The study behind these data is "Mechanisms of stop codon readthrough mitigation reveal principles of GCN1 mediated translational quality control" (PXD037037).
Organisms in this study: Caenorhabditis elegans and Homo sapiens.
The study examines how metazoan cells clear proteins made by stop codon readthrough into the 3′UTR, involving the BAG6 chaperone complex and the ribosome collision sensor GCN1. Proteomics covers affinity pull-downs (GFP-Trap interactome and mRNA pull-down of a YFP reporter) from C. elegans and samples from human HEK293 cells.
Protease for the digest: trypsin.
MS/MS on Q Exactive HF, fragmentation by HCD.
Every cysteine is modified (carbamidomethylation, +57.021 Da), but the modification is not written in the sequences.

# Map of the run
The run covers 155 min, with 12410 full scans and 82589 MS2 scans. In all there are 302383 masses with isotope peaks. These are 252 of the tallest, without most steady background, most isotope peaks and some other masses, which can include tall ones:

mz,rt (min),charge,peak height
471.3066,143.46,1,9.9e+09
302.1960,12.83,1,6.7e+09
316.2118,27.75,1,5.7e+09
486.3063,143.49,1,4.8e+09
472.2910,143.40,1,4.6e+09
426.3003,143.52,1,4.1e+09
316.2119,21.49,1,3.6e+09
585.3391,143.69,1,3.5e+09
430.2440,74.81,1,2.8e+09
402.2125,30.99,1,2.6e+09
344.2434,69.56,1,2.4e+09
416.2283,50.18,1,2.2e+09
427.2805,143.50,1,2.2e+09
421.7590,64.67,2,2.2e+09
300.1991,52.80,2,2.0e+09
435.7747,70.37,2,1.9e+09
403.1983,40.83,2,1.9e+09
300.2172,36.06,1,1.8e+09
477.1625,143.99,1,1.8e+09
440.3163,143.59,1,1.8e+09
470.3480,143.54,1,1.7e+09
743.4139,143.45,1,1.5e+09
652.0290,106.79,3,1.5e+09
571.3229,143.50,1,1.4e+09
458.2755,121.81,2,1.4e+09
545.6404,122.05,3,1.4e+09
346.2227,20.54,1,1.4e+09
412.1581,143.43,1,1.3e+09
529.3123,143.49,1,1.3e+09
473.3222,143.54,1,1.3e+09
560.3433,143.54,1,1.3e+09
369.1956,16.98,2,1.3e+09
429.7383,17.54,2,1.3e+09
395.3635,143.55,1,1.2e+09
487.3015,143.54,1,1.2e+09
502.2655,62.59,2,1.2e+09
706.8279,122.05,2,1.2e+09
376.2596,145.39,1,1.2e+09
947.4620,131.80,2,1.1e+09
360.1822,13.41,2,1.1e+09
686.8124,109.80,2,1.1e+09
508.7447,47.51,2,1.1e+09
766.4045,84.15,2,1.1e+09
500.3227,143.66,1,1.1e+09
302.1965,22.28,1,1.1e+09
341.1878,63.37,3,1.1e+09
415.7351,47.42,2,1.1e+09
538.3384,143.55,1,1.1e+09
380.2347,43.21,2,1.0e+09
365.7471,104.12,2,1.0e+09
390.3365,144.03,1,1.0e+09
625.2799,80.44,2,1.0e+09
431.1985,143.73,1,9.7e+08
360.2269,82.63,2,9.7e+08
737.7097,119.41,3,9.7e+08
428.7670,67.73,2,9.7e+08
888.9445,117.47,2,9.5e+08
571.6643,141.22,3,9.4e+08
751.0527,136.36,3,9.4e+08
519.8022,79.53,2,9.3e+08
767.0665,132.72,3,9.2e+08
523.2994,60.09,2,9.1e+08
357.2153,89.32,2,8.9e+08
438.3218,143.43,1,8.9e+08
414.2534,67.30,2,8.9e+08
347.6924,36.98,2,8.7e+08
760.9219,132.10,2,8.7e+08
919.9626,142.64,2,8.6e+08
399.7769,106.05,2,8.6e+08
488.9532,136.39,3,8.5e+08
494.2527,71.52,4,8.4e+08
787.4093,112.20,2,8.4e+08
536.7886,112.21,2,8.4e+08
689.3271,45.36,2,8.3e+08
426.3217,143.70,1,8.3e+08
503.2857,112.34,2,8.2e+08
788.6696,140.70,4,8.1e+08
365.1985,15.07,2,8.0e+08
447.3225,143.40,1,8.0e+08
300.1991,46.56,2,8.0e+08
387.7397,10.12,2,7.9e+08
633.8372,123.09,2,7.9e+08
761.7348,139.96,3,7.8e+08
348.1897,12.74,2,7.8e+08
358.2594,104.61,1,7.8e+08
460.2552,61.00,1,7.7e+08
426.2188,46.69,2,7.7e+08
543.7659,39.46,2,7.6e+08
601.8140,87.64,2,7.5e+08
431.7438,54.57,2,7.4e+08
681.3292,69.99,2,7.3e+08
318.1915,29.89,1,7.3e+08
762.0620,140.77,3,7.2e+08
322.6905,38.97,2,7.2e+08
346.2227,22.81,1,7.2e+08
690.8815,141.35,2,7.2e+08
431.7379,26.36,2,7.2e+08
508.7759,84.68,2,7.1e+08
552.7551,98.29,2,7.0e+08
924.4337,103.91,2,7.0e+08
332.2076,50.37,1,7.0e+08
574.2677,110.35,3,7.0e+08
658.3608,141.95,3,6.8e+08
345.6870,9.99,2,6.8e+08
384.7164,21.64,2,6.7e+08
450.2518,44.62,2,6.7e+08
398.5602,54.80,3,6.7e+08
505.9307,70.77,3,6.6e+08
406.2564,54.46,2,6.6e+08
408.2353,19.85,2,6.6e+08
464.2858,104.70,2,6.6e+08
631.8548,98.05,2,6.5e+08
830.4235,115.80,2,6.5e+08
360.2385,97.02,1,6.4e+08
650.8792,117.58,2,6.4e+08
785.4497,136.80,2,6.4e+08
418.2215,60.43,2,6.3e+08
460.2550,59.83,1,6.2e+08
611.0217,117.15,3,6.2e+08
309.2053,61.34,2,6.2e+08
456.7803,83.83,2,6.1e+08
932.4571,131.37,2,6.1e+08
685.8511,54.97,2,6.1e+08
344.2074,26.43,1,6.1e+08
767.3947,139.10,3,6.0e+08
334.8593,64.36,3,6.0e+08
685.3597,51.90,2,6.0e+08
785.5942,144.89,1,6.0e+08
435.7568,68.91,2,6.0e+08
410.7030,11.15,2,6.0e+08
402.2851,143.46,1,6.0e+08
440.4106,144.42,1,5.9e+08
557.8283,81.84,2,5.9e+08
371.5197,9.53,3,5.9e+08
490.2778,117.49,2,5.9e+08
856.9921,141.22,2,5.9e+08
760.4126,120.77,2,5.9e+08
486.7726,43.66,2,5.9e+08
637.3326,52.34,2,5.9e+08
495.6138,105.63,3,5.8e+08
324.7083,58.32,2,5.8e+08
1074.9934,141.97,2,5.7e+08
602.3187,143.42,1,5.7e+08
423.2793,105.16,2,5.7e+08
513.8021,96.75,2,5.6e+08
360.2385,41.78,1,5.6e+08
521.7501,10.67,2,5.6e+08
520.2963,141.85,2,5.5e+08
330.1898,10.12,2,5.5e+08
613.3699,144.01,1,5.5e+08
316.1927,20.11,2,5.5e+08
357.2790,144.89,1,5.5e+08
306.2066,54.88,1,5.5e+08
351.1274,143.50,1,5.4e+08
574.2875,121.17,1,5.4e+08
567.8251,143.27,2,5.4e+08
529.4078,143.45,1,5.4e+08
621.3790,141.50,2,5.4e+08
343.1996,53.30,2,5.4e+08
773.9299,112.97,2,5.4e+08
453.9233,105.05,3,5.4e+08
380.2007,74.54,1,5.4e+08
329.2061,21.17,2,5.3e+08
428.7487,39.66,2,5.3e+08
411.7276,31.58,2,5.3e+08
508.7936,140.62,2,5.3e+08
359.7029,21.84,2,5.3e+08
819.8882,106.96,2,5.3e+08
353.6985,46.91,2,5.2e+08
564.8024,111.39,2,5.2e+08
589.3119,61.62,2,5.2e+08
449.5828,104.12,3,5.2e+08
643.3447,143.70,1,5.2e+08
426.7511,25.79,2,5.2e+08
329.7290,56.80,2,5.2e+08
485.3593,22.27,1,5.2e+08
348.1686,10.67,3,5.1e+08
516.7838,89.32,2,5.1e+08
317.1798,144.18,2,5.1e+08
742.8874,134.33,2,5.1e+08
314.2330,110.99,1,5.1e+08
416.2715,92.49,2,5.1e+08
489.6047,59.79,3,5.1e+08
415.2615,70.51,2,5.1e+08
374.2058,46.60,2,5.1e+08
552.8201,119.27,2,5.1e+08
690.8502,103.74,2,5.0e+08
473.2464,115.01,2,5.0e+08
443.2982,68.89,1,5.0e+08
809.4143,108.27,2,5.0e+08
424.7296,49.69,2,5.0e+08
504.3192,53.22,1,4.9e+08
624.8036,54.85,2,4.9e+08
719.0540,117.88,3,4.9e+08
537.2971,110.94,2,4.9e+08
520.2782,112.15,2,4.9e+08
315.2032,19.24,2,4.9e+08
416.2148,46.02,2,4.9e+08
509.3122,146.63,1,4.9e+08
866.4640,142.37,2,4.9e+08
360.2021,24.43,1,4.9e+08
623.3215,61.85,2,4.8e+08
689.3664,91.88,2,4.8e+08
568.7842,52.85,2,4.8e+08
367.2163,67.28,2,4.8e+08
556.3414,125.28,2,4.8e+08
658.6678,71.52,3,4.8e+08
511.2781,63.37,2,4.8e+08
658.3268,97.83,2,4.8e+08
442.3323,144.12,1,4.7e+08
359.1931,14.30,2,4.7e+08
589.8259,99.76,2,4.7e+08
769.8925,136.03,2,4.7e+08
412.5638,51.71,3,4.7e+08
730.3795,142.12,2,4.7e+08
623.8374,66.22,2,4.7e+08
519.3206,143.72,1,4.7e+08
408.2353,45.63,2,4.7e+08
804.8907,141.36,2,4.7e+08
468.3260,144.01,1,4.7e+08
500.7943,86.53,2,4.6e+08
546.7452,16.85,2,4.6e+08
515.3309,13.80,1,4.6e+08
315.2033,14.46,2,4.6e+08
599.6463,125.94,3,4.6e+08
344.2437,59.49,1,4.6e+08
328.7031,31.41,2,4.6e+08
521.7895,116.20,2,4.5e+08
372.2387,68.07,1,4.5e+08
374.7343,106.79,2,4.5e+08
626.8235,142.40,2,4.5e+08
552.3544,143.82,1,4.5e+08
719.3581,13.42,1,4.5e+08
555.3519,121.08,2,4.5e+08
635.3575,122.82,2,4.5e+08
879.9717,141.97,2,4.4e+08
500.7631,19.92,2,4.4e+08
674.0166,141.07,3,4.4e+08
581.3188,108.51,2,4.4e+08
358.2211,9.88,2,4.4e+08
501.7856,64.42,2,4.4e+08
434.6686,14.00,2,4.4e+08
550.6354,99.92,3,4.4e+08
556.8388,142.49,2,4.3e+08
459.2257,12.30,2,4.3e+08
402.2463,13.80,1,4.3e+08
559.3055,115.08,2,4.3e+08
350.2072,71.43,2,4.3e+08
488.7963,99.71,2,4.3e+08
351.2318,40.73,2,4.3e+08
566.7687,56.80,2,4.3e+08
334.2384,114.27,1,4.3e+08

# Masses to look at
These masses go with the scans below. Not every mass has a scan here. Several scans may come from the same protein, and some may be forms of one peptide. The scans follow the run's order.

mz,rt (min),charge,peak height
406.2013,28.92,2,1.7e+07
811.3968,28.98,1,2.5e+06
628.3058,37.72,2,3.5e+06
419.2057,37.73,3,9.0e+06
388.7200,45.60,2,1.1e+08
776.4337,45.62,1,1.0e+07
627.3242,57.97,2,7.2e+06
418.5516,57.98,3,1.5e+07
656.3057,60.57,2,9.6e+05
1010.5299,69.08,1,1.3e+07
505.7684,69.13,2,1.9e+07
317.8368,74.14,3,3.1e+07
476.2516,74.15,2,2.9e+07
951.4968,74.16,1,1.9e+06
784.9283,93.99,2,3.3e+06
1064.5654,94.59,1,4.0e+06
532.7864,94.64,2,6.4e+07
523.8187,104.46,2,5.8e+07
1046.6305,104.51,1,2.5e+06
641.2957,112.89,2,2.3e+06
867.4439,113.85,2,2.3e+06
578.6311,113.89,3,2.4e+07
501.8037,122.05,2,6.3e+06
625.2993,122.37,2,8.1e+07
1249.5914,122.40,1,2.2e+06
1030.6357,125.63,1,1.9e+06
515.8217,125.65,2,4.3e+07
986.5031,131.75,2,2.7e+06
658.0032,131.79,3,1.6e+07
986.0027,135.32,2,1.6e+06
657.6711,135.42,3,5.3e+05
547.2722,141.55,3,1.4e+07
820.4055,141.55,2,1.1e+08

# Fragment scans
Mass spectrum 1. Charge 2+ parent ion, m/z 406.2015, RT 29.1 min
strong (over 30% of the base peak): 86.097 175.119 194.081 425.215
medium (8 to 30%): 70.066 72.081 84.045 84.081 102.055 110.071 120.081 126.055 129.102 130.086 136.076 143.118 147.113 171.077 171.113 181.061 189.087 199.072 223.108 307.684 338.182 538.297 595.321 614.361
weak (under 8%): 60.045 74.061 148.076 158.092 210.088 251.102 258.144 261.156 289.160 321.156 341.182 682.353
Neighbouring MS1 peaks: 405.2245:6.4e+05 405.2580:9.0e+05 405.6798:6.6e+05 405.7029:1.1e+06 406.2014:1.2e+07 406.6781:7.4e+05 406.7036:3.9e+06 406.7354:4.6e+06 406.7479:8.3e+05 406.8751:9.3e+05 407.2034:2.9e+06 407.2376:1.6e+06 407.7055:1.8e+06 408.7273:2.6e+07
Annotation: 86.097: immonium L/I, 425.215: y3, 175.119: y1, 595.321: y5, 143.118: internal GL-CO, 102.055: a1, 171.113: internal GL, 84.045: immonium E-H2O, 338.182: y2, 199.072: b2-H2O, 136.076: immonium Y, 189.087: a2, 223.108: internal SY-CO, 538.297: y4, 682.353: y6, 158.092: y1-NH3, 258.144: internal SGL, 251.102: internal SY, 289.160: y5-H2O^2, 60.045: immonium S, 321.156: y2-NH3
Peptide: ESGLSYR (prob. 98%)
Source protein: Probable peroxiredoxin prdx-3 (prdx-3, Q21824)

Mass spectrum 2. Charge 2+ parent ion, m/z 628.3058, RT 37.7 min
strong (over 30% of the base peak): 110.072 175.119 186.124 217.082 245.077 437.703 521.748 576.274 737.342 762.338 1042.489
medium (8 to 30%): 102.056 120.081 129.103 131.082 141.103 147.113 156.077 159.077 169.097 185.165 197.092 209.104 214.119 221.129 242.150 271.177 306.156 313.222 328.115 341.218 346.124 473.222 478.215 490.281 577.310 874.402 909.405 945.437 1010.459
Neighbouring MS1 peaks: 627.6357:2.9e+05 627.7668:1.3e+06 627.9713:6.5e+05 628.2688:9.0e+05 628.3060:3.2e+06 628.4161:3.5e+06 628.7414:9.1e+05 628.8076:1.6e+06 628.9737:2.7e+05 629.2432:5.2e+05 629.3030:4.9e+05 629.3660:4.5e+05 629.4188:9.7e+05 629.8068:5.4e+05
Annotation: 186.124: a2, 521.748: y9^2, 437.703: y7^2, 175.119: y1, 1042.489: y9, 737.342: y6, 110.072: immonium H, 169.097: internal PA, 577.310: y5, 214.119: b2, 874.402: y7, 141.103: internal PA-CO, 120.081: immonium F, 306.156: internal PAH, 473.222: y8^2, 945.437: y8, 490.281: y4, 209.104: internal AH, 197.092: b2-NH3
Peptide: NVPAHCSPAFR (prob. 99%)
Source protein: Small ribosomal subunit protein uS17 (rps-11, Q20206)
Probable co-eluting peptide: DETFGEAQSDR, 2+, precursor 627.77. Ions: 245.077: b2, 346.124: b3, 576.274: y5, 762.338: y7, 909.405: y8, 1010.459: y9

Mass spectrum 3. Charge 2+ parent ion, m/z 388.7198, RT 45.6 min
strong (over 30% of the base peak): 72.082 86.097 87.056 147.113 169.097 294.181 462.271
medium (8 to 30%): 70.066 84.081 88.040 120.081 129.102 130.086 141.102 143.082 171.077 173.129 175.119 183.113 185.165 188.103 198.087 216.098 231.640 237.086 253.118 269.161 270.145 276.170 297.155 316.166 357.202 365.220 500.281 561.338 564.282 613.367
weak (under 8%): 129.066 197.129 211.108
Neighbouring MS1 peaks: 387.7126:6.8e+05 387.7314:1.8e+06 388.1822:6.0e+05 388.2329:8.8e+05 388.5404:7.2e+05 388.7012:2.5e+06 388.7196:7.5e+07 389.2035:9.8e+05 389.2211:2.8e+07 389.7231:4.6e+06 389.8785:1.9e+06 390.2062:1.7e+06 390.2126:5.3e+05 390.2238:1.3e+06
Annotation: 462.271: y4, 72.082: immonium V, 294.181: y2, 169.097: internal PA, 147.113: y1, 87.056: a1, 129.102: y1-H2O, 188.103: a2, 216.098: b2, 316.166: internal PAF, 198.087: b2-H2O, 365.220: y3, 231.640: y4^2, 84.081: immonium K-NH3, 130.086: y1-NH3, 70.066: immonium P, 561.338: y5, 120.081: immonium F, 276.170: y2-H2O, 141.102: internal PA-CO, 297.155: b3-H2O, 197.129: internal VP
Peptide: NTVPAFK (prob. 99%)
Source protein: Probable peroxiredoxin prdx-3 (prdx-3, Q21824)

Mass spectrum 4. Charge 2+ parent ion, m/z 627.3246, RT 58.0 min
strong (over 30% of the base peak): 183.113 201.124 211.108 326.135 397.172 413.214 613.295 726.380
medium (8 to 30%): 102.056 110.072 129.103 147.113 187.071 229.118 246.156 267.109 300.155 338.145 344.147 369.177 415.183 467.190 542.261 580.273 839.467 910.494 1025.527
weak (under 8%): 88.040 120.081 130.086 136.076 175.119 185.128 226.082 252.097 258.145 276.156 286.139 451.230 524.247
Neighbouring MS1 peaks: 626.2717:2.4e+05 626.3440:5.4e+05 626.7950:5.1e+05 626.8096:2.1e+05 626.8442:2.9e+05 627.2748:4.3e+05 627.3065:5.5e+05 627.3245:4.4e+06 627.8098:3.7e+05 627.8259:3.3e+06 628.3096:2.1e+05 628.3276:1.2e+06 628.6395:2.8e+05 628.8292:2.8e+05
Annotation: 201.124: a2, 613.295: y5, 726.380: y6, 326.135: b3-H2O, 397.172: b4-H2O, 413.214: y3, 211.108: b2-H2O, 1025.527: y9, 839.467: y7, 102.056: a1, 267.109: internal EH, 110.072: immonium H, 129.103: y1-H2O, 147.113: y1, 910.494: y8, 542.261: y4, 344.147: b3, 229.118: b2, 300.155: internal DAL, 338.145: internal AEH, 467.190: internal AEHE, 415.183: b4, 187.071: internal DA, 258.145: y2-H2O, 451.230: internal IAEH, 130.086: y1-NH3, 88.040: immonium D, 276.156: y2, 185.128: internal AL, 524.247: y4-H2O, 286.139: internal VDA
Peptide: EVDALIAEHEK (prob. 99%)
Source protein: Proteasome subunit alpha type-4 (pas-3, Q9N599)

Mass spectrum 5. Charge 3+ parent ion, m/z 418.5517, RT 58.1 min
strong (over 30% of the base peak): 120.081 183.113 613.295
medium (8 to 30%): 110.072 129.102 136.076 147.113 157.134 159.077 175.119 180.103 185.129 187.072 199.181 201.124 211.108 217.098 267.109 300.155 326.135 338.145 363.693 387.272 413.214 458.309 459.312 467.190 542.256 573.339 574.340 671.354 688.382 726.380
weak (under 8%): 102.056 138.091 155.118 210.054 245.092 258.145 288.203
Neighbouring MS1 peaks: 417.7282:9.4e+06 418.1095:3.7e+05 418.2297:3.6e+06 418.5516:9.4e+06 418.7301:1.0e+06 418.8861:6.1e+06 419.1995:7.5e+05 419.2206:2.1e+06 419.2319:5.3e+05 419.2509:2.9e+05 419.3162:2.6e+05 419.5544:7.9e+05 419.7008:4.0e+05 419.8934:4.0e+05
The same neutral mass as scan 4, at another charge and at about the same time. Shared peaks include scan 4's y1, y3, y4, y5 and y6.
Annotation: 613.295: y5, 726.380: y6, 201.124: a2, 413.214: y3, 211.108: b2-H2O, 326.135: b3-H2O, 300.155: internal DAL, 147.113: y1, 338.145: internal AEH, 542.256: y4, 129.102: y1-H2O, 110.072: immonium H, 363.693: y6^2, 467.190: internal AEHE, 102.056: a1, 258.145: y2-H2O
Peptide: EVDALIAEHEK (prob. 99%)
Source protein: Proteasome subunit alpha type-4 (pas-3, Q9N599)

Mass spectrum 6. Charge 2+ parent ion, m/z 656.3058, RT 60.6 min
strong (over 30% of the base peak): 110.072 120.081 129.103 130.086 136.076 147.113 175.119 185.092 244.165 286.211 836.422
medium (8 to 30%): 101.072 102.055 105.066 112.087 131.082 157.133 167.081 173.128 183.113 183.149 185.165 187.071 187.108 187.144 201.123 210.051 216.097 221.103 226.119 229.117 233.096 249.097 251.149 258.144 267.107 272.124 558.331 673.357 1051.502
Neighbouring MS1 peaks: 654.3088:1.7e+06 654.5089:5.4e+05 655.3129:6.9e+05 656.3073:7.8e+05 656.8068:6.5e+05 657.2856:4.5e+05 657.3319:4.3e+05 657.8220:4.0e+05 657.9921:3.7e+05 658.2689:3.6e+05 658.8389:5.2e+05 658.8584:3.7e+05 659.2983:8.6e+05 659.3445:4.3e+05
Annotation: 136.076: immonium Y, 175.119: y1, 836.422: y7, 101.072: immonium Q, 233.096: a2, 673.357: y6, 1051.502: y9, 102.055: a1, 558.331: y5, 112.087: immonium R-NH3
Peptide: EMSQYDAQLAR (prob. 99%)
Source protein: Kinetochore NuLl (knl-3, O76406)

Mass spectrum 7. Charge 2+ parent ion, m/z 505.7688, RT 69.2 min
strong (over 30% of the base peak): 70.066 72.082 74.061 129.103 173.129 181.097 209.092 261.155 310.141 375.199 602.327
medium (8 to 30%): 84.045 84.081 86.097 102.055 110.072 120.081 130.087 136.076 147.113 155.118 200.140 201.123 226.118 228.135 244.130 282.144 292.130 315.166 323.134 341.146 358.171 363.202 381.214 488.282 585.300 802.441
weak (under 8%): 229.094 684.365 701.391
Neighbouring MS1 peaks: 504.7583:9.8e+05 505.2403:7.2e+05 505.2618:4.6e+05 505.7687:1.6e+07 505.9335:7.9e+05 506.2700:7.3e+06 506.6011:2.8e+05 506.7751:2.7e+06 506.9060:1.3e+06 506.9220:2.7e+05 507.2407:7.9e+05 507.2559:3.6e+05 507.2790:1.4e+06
Annotation: 173.129: internal TV-CO, 602.327: y5, 209.092: b2, 74.061: immonium T, 375.199: y3, 72.082: immonium V, 129.103: y1-H2O, 181.097: a2, 70.066: immonium P, 261.155: y2, 310.141: b3, 86.097: immonium L/I, 147.113: y1, 201.123: internal TV, 228.135: internal NL, 585.300: y5-NH3, 488.282: y4, 84.081: immonium K-NH3, 358.171: y3-NH3, 200.140: internal NL-CO, 292.130: b3-H2O, 130.087: y1-NH3, 84.045: a1, 315.166: internal TVN, 282.144: a3, 802.441: y7, 244.130: y2-NH3, 701.391: y6, 229.094: internal NN, 684.365: y6-NH3
Peptide: [-17.0265]-QPTVNLNNK (prob. 99%)
Source protein: Small ribosomal subunit protein uS17 (rps-11, Q20206)

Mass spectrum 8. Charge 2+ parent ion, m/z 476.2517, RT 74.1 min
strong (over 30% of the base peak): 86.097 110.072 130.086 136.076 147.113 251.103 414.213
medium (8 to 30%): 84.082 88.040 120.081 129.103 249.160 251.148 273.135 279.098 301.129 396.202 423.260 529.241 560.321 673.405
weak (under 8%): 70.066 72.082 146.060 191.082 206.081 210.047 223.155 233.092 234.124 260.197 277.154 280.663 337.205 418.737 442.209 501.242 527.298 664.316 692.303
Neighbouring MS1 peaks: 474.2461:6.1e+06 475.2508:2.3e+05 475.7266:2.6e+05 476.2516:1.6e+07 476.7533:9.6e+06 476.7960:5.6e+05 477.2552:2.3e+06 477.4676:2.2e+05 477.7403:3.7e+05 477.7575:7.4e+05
Annotation: 251.103: a2, 414.213: internal YLH, 136.076: immonium Y, 110.072: immonium H, 147.113: y1, 86.097: immonium L/I, 130.086: y1-NH3, 301.129: internal HY, 129.103: y1-H2O, 84.082: immonium K-NH3, 560.321: y4, 423.260: y3, 673.405: y5, 279.098: b2, 529.241: b4, 249.160: internal YL-CO, 88.040: a1, 273.135: internal HY-CO, 280.663: y4^2, 260.197: y2, 692.303: b5, 337.205: y5^2, 277.154: internal YL, 501.242: a4, 418.737: y6^2, 527.298: internal LHYI
Peptide: DYLHYIK (prob. 99%)
Source protein: Small ribosomal subunit protein uS17 (rps-11, Q20206)

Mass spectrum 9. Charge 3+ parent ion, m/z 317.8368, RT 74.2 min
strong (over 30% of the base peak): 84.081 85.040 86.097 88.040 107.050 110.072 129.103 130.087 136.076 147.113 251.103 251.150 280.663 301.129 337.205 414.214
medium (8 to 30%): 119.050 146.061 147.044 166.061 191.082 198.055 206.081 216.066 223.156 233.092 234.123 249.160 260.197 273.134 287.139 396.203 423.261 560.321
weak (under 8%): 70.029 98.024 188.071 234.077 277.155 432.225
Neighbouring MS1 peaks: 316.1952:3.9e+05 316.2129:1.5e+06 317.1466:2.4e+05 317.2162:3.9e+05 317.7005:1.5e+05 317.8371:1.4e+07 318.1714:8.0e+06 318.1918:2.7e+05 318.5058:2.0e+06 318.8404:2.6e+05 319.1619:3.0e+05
Same neutral mass as scan 8, in a different charge state and at about the same time. Recurring here: that scan's y1, y2, y3, y4, y4^2 and y5^2.
Annotation: 280.663: y4^2, 136.076: immonium Y, 251.103: a2, 86.097: immonium L/I, 88.040: a1, 147.113: y1, 337.205: y5^2, 129.103: y1-H2O, 130.087: y1-NH3, 414.214: internal YLH, 84.081: immonium K-NH3, 110.072: immonium H, 301.129: internal HY, 251.150: internal LH, 423.261: y3, 560.321: y4, 249.160: internal YL-CO, 273.134: internal HY-CO, 260.197: y2, 223.156: internal LH-CO, 277.155: internal YL
Peptide: DYLHYIK (prob. 99%)
Source protein: Small ribosomal subunit protein uS17 (rps-11, Q20206)

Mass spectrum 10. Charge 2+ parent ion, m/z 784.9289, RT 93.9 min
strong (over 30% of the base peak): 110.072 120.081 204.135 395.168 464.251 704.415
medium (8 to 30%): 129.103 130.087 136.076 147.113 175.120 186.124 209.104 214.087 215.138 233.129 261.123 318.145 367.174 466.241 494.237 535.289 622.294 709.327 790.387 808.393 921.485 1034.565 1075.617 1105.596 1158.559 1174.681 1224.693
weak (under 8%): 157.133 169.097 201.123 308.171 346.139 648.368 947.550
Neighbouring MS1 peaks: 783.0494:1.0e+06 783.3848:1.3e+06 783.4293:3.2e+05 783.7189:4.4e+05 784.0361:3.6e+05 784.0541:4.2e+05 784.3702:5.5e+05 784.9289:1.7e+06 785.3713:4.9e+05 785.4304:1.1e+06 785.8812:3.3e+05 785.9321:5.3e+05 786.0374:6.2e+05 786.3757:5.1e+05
Annotation: 464.251: y4, 204.135: y2, 395.168: b4, 110.072: immonium H, 129.103: y1-H2O, 535.289: y5, 494.237: b5, 147.113: y1, 921.485: b9, 136.076: immonium Y, 367.174: a4, 130.087: y1-NH3, 233.129: internal PY-CO, 209.104: internal AH, 790.387: b8-H2O, 808.393: b8, 466.241: a5, 1105.596: b11, 622.294: b6, 186.124: y2-H2O, 1034.565: b10, 318.145: internal PYG, 261.123: internal PY, 1075.617: y10, 1174.681: y11, 709.327: b7, 648.368: y6, 169.097: internal AP, 947.550: y9, 308.171: internal AHV
Peptide: ADAHVQSVLLAPYGK (prob. 99%)
Source protein: Nicastrin (aph-2, Q23316)

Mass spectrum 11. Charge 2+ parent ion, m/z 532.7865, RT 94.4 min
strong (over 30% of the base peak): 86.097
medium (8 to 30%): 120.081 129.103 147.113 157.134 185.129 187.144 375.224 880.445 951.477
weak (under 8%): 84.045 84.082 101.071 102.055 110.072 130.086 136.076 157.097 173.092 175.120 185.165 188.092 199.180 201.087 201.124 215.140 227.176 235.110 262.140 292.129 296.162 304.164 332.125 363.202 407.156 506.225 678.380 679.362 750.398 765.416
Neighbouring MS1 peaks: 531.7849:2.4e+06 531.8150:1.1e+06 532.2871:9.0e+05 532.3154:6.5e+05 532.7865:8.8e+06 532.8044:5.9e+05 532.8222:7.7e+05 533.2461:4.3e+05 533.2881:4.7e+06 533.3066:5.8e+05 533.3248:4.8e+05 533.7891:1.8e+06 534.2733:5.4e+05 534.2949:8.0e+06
Annotation: 86.097: immonium L/I, 157.134: a2, 185.129: b2, 375.224: y3, 951.477: y9, 880.445: y8, 129.103: y1-H2O, 120.081: immonium F, 147.113: y1, 262.140: y2, 407.156: internal DSFG, 765.416: y7, 84.082: immonium K-NH3, 678.380: y6, 292.129: internal SFG, 130.086: y1-NH3, 157.097: internal GV, 235.110: internal SF, 304.164: internal FGV
Peptide: IADSFGVLDK (prob. 99%)
Source protein: Probable peroxiredoxin prdx-3 (prdx-3, Q21824)

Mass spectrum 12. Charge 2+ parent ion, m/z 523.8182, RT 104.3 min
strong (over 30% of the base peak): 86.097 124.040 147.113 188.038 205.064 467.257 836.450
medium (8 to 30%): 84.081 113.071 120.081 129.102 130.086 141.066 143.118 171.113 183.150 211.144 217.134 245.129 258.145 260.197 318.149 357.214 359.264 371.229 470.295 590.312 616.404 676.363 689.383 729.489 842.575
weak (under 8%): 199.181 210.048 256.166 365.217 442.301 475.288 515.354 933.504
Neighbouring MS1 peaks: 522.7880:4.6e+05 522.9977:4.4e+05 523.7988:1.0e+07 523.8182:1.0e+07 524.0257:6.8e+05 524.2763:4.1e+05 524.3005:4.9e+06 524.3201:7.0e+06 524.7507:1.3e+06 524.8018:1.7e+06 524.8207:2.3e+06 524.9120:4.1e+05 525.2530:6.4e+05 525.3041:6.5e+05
Annotation: 205.064: b2, 86.097: immonium L/I, 147.113: y1, 260.197: y2, 729.489: y7, 616.404: y6, 129.102: y1-H2O, 842.575: y8, 141.066: b2-CH4SO, 130.086: y1-NH3, 258.145: internal TGV, 318.149: b3, 357.214: internal TGVV, 359.264: y3, 371.229: internal LTGV, 84.081: immonium K-NH3, 256.166: internal GVV, 515.354: y5
Peptide: GM[+15.9949]ILTGVVLK (prob. 99%)
Source protein: Small ribosomal subunit protein uS17 (rps-11, Q20206)
Probable co-eluting peptide: LPFVDQSIK, 2+, precursor 523.80. Ions: 211.144: b2, 475.288: y4, 590.312: y5, 689.383: y6, 836.450: y7, 933.504: y8

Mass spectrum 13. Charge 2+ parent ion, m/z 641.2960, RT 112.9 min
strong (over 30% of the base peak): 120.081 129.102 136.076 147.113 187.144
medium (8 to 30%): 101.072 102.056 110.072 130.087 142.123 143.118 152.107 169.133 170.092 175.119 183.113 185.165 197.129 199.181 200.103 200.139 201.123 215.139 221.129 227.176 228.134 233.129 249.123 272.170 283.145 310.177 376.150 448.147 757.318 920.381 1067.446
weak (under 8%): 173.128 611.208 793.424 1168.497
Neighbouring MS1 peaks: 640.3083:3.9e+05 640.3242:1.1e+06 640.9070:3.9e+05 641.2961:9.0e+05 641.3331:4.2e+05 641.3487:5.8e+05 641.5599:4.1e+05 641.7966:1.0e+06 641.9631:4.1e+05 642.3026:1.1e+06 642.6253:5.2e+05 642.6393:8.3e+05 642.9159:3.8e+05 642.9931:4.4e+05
Annotation: 120.081: immonium F, 136.076: immonium Y, 187.144: a2, 147.113: y1, 129.102: y1-H2O, 215.139: b2, 310.177: y2, 130.087: y1-NH3, 920.381: y6, 757.318: y5, 197.129: b2-H2O, 221.129: internal TF-CO, 1067.446: y7, 249.123: internal TF, 448.147: internal NW[+31.9898]D, 1168.497: y8, 611.208: internal YNW[+31.9898]D
Peptide: LTFYNW[+31.9898]DYK (prob. 85%)
Source protein: C-type lectin domain-containing protein 87 (clec-87, Q9XVS3)

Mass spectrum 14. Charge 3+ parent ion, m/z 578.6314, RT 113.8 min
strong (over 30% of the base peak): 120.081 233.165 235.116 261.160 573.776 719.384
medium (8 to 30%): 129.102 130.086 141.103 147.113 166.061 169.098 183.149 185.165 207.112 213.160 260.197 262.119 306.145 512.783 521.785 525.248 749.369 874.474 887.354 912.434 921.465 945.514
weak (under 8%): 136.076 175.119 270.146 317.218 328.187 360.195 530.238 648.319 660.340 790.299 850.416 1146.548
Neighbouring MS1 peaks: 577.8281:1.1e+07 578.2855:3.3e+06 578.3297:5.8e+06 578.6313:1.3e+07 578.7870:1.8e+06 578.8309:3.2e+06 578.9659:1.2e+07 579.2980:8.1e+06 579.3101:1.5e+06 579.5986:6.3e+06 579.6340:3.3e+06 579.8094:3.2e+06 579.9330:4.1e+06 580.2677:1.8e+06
Annotation: 120.081: immonium F, 233.165: a2, 261.160: b2, 573.776: y10^2, 260.197: y2, 147.113: y1, 912.434: y8, 525.248: y9^2, 129.102: y1-H2O, 130.086: y1-NH3, 749.369: y7, 185.165: internal LV-CO, 213.160: internal LV, 136.076: immonium Y, 1146.548: y10, 328.187: internal VLD, 648.319: y6
Peptide: FLVLDPHYTGSEDIK (prob. 99%)
Source protein: Ufm1-specific protease (odr-8, Q94218)

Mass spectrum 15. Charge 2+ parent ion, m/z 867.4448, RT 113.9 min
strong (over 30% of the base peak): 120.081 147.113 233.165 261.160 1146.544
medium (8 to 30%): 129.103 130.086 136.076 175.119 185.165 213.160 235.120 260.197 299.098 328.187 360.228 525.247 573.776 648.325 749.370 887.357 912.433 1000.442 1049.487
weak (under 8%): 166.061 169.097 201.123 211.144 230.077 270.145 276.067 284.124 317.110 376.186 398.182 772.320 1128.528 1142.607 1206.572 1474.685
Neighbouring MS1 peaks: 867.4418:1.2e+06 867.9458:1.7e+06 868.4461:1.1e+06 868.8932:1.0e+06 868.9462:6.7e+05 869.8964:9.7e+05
The same neutral mass as scan 14, in a different charge state and at about the same time. Shared peaks include scan 14's y1, y2, y6, y7, y8, y9^2, y10 and y10^2.
Annotation: 261.160: b2, 233.165: a2, 1146.544: y10, 120.081: immonium F, 147.113: y1, 260.197: y2, 235.120: internal PH, 360.228: b3, 129.103: y1-H2O, 912.433: y8, 130.086: y1-NH3, 573.776: y10^2, 749.370: y7, 213.160: internal LV, 136.076: immonium Y, 328.187: internal VLD, 185.165: internal LV-CO, 525.247: y9^2, 1049.487: y9, 648.325: y6, 1474.685: b13, 398.182: internal PHY, 1128.528: y10-H2O
Peptide: FLVLDPHYTGSEDIK (prob. 99%)
Source protein: Ufm1-specific protease (odr-8, Q94218)

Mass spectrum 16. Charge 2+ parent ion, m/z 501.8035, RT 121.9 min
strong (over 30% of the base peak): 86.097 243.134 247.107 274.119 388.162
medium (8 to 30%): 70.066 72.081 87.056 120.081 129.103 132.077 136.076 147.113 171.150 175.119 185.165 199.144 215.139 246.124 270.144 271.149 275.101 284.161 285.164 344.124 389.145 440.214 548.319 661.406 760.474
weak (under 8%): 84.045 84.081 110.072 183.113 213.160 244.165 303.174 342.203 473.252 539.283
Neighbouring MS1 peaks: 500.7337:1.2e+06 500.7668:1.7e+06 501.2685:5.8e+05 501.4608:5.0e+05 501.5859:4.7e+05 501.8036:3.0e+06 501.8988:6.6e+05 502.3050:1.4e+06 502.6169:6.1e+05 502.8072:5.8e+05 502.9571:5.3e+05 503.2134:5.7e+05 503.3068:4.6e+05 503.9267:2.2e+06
Annotation: 86.097: immonium L/I, 243.134: b2, 215.139: a2, 548.319: y4, 72.081: immonium V, 760.474: y6, 175.119: y1, 136.076: immonium Y, 70.066: immonium P, 661.406: y5, 185.165: internal VL-CO, 84.045: immonium E-H2O, 213.160: internal VL, 342.203: b3
Peptide: LEVLPYIR (prob. 98%)
Source protein: Small ribosomal subunit protein uS10m (mrps-10, Q9XWV5)

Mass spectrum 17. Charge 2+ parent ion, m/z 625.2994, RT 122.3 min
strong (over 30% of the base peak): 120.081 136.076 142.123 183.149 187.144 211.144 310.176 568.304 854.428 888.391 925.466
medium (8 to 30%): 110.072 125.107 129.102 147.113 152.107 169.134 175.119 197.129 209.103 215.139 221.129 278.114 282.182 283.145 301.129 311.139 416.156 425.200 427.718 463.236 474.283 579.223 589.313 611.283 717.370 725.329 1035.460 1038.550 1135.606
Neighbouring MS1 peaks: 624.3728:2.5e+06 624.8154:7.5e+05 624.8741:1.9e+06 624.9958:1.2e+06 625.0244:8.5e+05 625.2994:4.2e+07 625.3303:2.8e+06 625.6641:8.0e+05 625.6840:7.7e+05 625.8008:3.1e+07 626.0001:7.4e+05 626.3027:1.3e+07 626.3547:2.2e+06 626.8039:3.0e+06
Relative to scan 13, this peptide measures about 31.99 Da lighter. The peaks in common include scan 13's b2, y1 and y2. Shifted by that mass: scan 13's y5 to 725.329, y6 to 888.391, y7 to 1035.460.
Annotation: 120.081: immonium F, 187.144: a2, 310.176: y2, 136.076: immonium Y, 888.391: y6, 215.139: b2, 725.329: y5, 425.200: y3, 1035.460: y7, 147.113: y1, 197.129: b2-H2O, 611.283: y4, 416.156: internal NWD, 129.102: y1-H2O, 579.223: internal YNWD
Peptide: LTFYNWDYK (prob. 99%)
Source protein: C-type lectin domain-containing protein 87 (clec-87, Q9XVS3)

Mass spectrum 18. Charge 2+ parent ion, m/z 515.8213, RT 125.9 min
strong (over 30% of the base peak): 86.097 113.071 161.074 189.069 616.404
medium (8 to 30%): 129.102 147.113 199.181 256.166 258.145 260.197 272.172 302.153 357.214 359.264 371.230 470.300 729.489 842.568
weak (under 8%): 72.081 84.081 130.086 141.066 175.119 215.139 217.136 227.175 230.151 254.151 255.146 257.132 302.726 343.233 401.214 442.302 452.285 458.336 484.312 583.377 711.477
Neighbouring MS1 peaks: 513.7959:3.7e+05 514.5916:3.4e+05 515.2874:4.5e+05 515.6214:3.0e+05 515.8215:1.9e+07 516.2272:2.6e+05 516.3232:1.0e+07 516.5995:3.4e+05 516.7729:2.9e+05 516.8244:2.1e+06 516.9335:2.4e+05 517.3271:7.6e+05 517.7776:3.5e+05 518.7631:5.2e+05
Relative to scan 12, the neutral mass is about 15.99 Da lighter. Shared peaks include that scan's y1, y2, y3, y6, y7 and y8. Shifted by that mass: scan 12's b2 to 189.069, b3 to 302.153.
Annotation: 86.097: immonium L/I, 189.069: b2, 161.074: a2, 616.404: y6, 729.489: y7, 260.197: y2, 147.113: y1, 302.153: b3, 359.264: y3, 258.145: internal TGV, 357.214: internal TGVV, 199.181: internal IL-CO, 371.230: internal LTGV, 842.568: y8, 256.166: internal GVV, 129.102: y1-H2O, 227.175: internal IL, 130.086: y1-NH3, 72.081: immonium V, 215.139: internal LT, 711.477: y7-H2O, 458.336: y4, 84.081: immonium K-NH3
Peptide: GMILTGVVLK (prob. 99%)
Source protein: Small ribosomal subunit protein uS17 (rps-11, Q20206)

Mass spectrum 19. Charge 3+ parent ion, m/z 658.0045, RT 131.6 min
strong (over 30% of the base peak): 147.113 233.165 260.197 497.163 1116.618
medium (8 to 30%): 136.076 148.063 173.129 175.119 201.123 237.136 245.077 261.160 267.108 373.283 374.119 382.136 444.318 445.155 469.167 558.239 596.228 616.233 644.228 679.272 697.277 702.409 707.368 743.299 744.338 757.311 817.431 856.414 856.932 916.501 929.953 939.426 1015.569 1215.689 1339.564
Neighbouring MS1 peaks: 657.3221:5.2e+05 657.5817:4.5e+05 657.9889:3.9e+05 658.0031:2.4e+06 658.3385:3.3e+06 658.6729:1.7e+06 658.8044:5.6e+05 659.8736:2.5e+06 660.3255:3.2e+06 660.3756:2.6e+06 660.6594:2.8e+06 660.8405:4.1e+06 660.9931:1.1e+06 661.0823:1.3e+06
Annotation: 233.165: a2, 260.197: y2, 497.163: internal DDEH, 147.113: y1, 1116.618: y10, 817.431: y7, 916.501: y8, 445.155: internal DEEA, 261.160: b2, 267.108: internal EH, 201.123: internal VT, 444.318: y4, 245.077: internal DE, 374.119: internal DEE, 1215.689: y11, 702.409: y6, 173.129: internal VT-CO, 373.283: y3, 1015.569: y9, 757.311: b6, 939.426: b8-H2O, 382.136: internal DEH, 929.953: y16^2, 237.136: internal HV
Peptide: LFDDEHVTVVDEEAILK (prob. 99%)
Source protein: Ubiquitin carboxyl-terminal hydrolase 14 (usp-14, Q17361)

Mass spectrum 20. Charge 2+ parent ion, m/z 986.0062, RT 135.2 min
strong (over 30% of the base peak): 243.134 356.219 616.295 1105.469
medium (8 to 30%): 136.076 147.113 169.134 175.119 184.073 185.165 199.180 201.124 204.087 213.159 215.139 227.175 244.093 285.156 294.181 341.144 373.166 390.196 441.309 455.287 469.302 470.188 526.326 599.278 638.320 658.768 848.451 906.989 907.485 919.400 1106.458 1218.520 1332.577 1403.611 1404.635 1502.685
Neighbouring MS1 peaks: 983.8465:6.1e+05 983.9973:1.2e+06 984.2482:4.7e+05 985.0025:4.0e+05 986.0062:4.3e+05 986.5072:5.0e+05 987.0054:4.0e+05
Annotation: 616.295: y5, 243.134: b2, 356.219: b3, 1105.469: y10, 147.113: y1, 215.139: a2, 227.175: internal LL, 469.302: b4, 919.400: y8, 185.165: internal LV-CO, 1502.685: y14, 455.287: internal ELLV, 390.196: y3, 199.180: internal LL-CO, 470.188: internal PENE, 441.309: a4, 213.159: internal LV, 285.156: internal VAN, 244.093: internal EN, 341.144: internal PEN
Peptide: IELLVANLGESTDPENEK (prob. 99%)
Source protein: Protein atz-1 (atz-1, Q19872)

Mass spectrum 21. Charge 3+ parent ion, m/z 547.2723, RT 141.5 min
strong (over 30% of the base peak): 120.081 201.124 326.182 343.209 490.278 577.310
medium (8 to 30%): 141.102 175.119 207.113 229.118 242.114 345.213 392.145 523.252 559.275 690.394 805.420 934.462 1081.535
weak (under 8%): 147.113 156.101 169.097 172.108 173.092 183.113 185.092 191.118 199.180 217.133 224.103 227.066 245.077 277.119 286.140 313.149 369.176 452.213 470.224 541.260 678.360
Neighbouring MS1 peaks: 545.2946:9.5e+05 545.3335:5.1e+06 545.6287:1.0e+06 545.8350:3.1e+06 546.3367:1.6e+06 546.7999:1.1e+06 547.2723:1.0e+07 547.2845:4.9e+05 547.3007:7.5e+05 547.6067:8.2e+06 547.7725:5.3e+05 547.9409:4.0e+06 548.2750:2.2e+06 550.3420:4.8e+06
Annotation: 577.310: y5, 201.124: a2, 120.081: immonium F, 343.209: y3, 490.278: y4, 326.182: y3-NH3, 175.119: y1, 805.420: y7, 229.118: b2, 690.394: y6, 392.145: internal FED, 934.462: y8, 141.102: internal PA-CO, 559.275: b6, 1081.535: y9, 169.097: internal PA, 277.119: internal FE, 172.108: y3^2, 286.140: b3, 470.224: b5-H2O, 245.077: internal ED, 227.066: internal ED-H2O, 173.092: internal TA, 369.176: b4-H2O
Peptide: DLGTTAFEDISFPAR (prob. 99%)
Source protein: C-type lectin domain-containing protein 87 (clec-87, Q9XVS3)

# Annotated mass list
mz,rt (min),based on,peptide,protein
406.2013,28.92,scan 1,ESGLSYR,prdx-3
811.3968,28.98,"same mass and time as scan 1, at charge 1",ESGLSYR,prdx-3
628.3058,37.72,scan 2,NVPAHCSPAFR,rps-11
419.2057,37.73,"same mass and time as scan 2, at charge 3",NVPAHCSPAFR,rps-11
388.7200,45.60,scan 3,NTVPAFK,prdx-3
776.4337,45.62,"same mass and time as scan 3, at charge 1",NTVPAFK,prdx-3
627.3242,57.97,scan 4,EVDALIAEHEK,pas-3
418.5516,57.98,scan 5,EVDALIAEHEK,pas-3
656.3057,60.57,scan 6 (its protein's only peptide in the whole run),EMSQYDAQLAR,knl-3 (rests on one peptide)
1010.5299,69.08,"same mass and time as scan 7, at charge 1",[-17.0265]-QPTVNLNNK,rps-11
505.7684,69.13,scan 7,[-17.0265]-QPTVNLNNK,rps-11
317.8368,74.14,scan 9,DYLHYIK,rps-11
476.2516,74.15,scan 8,DYLHYIK,rps-11
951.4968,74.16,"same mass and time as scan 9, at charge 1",DYLHYIK,rps-11
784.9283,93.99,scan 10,ADAHVQSVLLAPYGK,aph-2
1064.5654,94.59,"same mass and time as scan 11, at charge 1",IADSFGVLDK,prdx-3
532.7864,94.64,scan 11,IADSFGVLDK,prdx-3
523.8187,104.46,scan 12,GM[+15.9949]ILTGVVLK,rps-11
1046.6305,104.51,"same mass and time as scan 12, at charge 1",GM[+15.9949]ILTGVVLK,rps-11
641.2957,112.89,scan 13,LTFYNW[+31.9898]DYK,clec-87
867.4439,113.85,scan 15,FLVLDPHYTGSEDIK,odr-8
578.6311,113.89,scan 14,FLVLDPHYTGSEDIK,odr-8
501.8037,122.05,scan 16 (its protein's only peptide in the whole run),LEVLPYIR,mrps-10 (rests on one peptide)
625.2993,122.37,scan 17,LTFYNWDYK,clec-87
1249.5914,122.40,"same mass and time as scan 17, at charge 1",LTFYNWDYK,clec-87
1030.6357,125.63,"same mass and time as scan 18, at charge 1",GMILTGVVLK,rps-11
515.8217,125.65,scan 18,GMILTGVVLK,rps-11
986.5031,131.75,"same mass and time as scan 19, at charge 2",LFDDEHVTVVDEEAILK,usp-14
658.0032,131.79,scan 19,LFDDEHVTVVDEEAILK,usp-14
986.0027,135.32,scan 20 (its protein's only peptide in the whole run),IELLVANLGESTDPENEK,atz-1 (rests on one peptide)
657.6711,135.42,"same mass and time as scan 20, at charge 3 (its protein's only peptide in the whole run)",IELLVANLGESTDPENEK,atz-1 (rests on one peptide)
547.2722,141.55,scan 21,DLGTTAFEDISFPAR,clec-87
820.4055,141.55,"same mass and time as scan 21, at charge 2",DLGTTAFEDISFPAR,clec-87

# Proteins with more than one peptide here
- Scans 1, 3 and 11: 3 peptides of Probable peroxiredoxin prdx-3 (prdx-3, Q21824). These scans cover residues 37-43 and 138-154 of its 226 residues.
- Scans 2, 7, 8, 9, 12 and 18: 4 peptides of Small ribosomal subunit protein uS17 (rps-11, Q20206). These scans cover residues 12-20, 67-76, 88-94 and 105-115 of its 155 residues.
- Scans 13, 17 and 21: 2 peptides of C-type lectin domain-containing protein 87 (clec-87, Q9XVS3). These scans cover residues 51-74 of its 233 residues.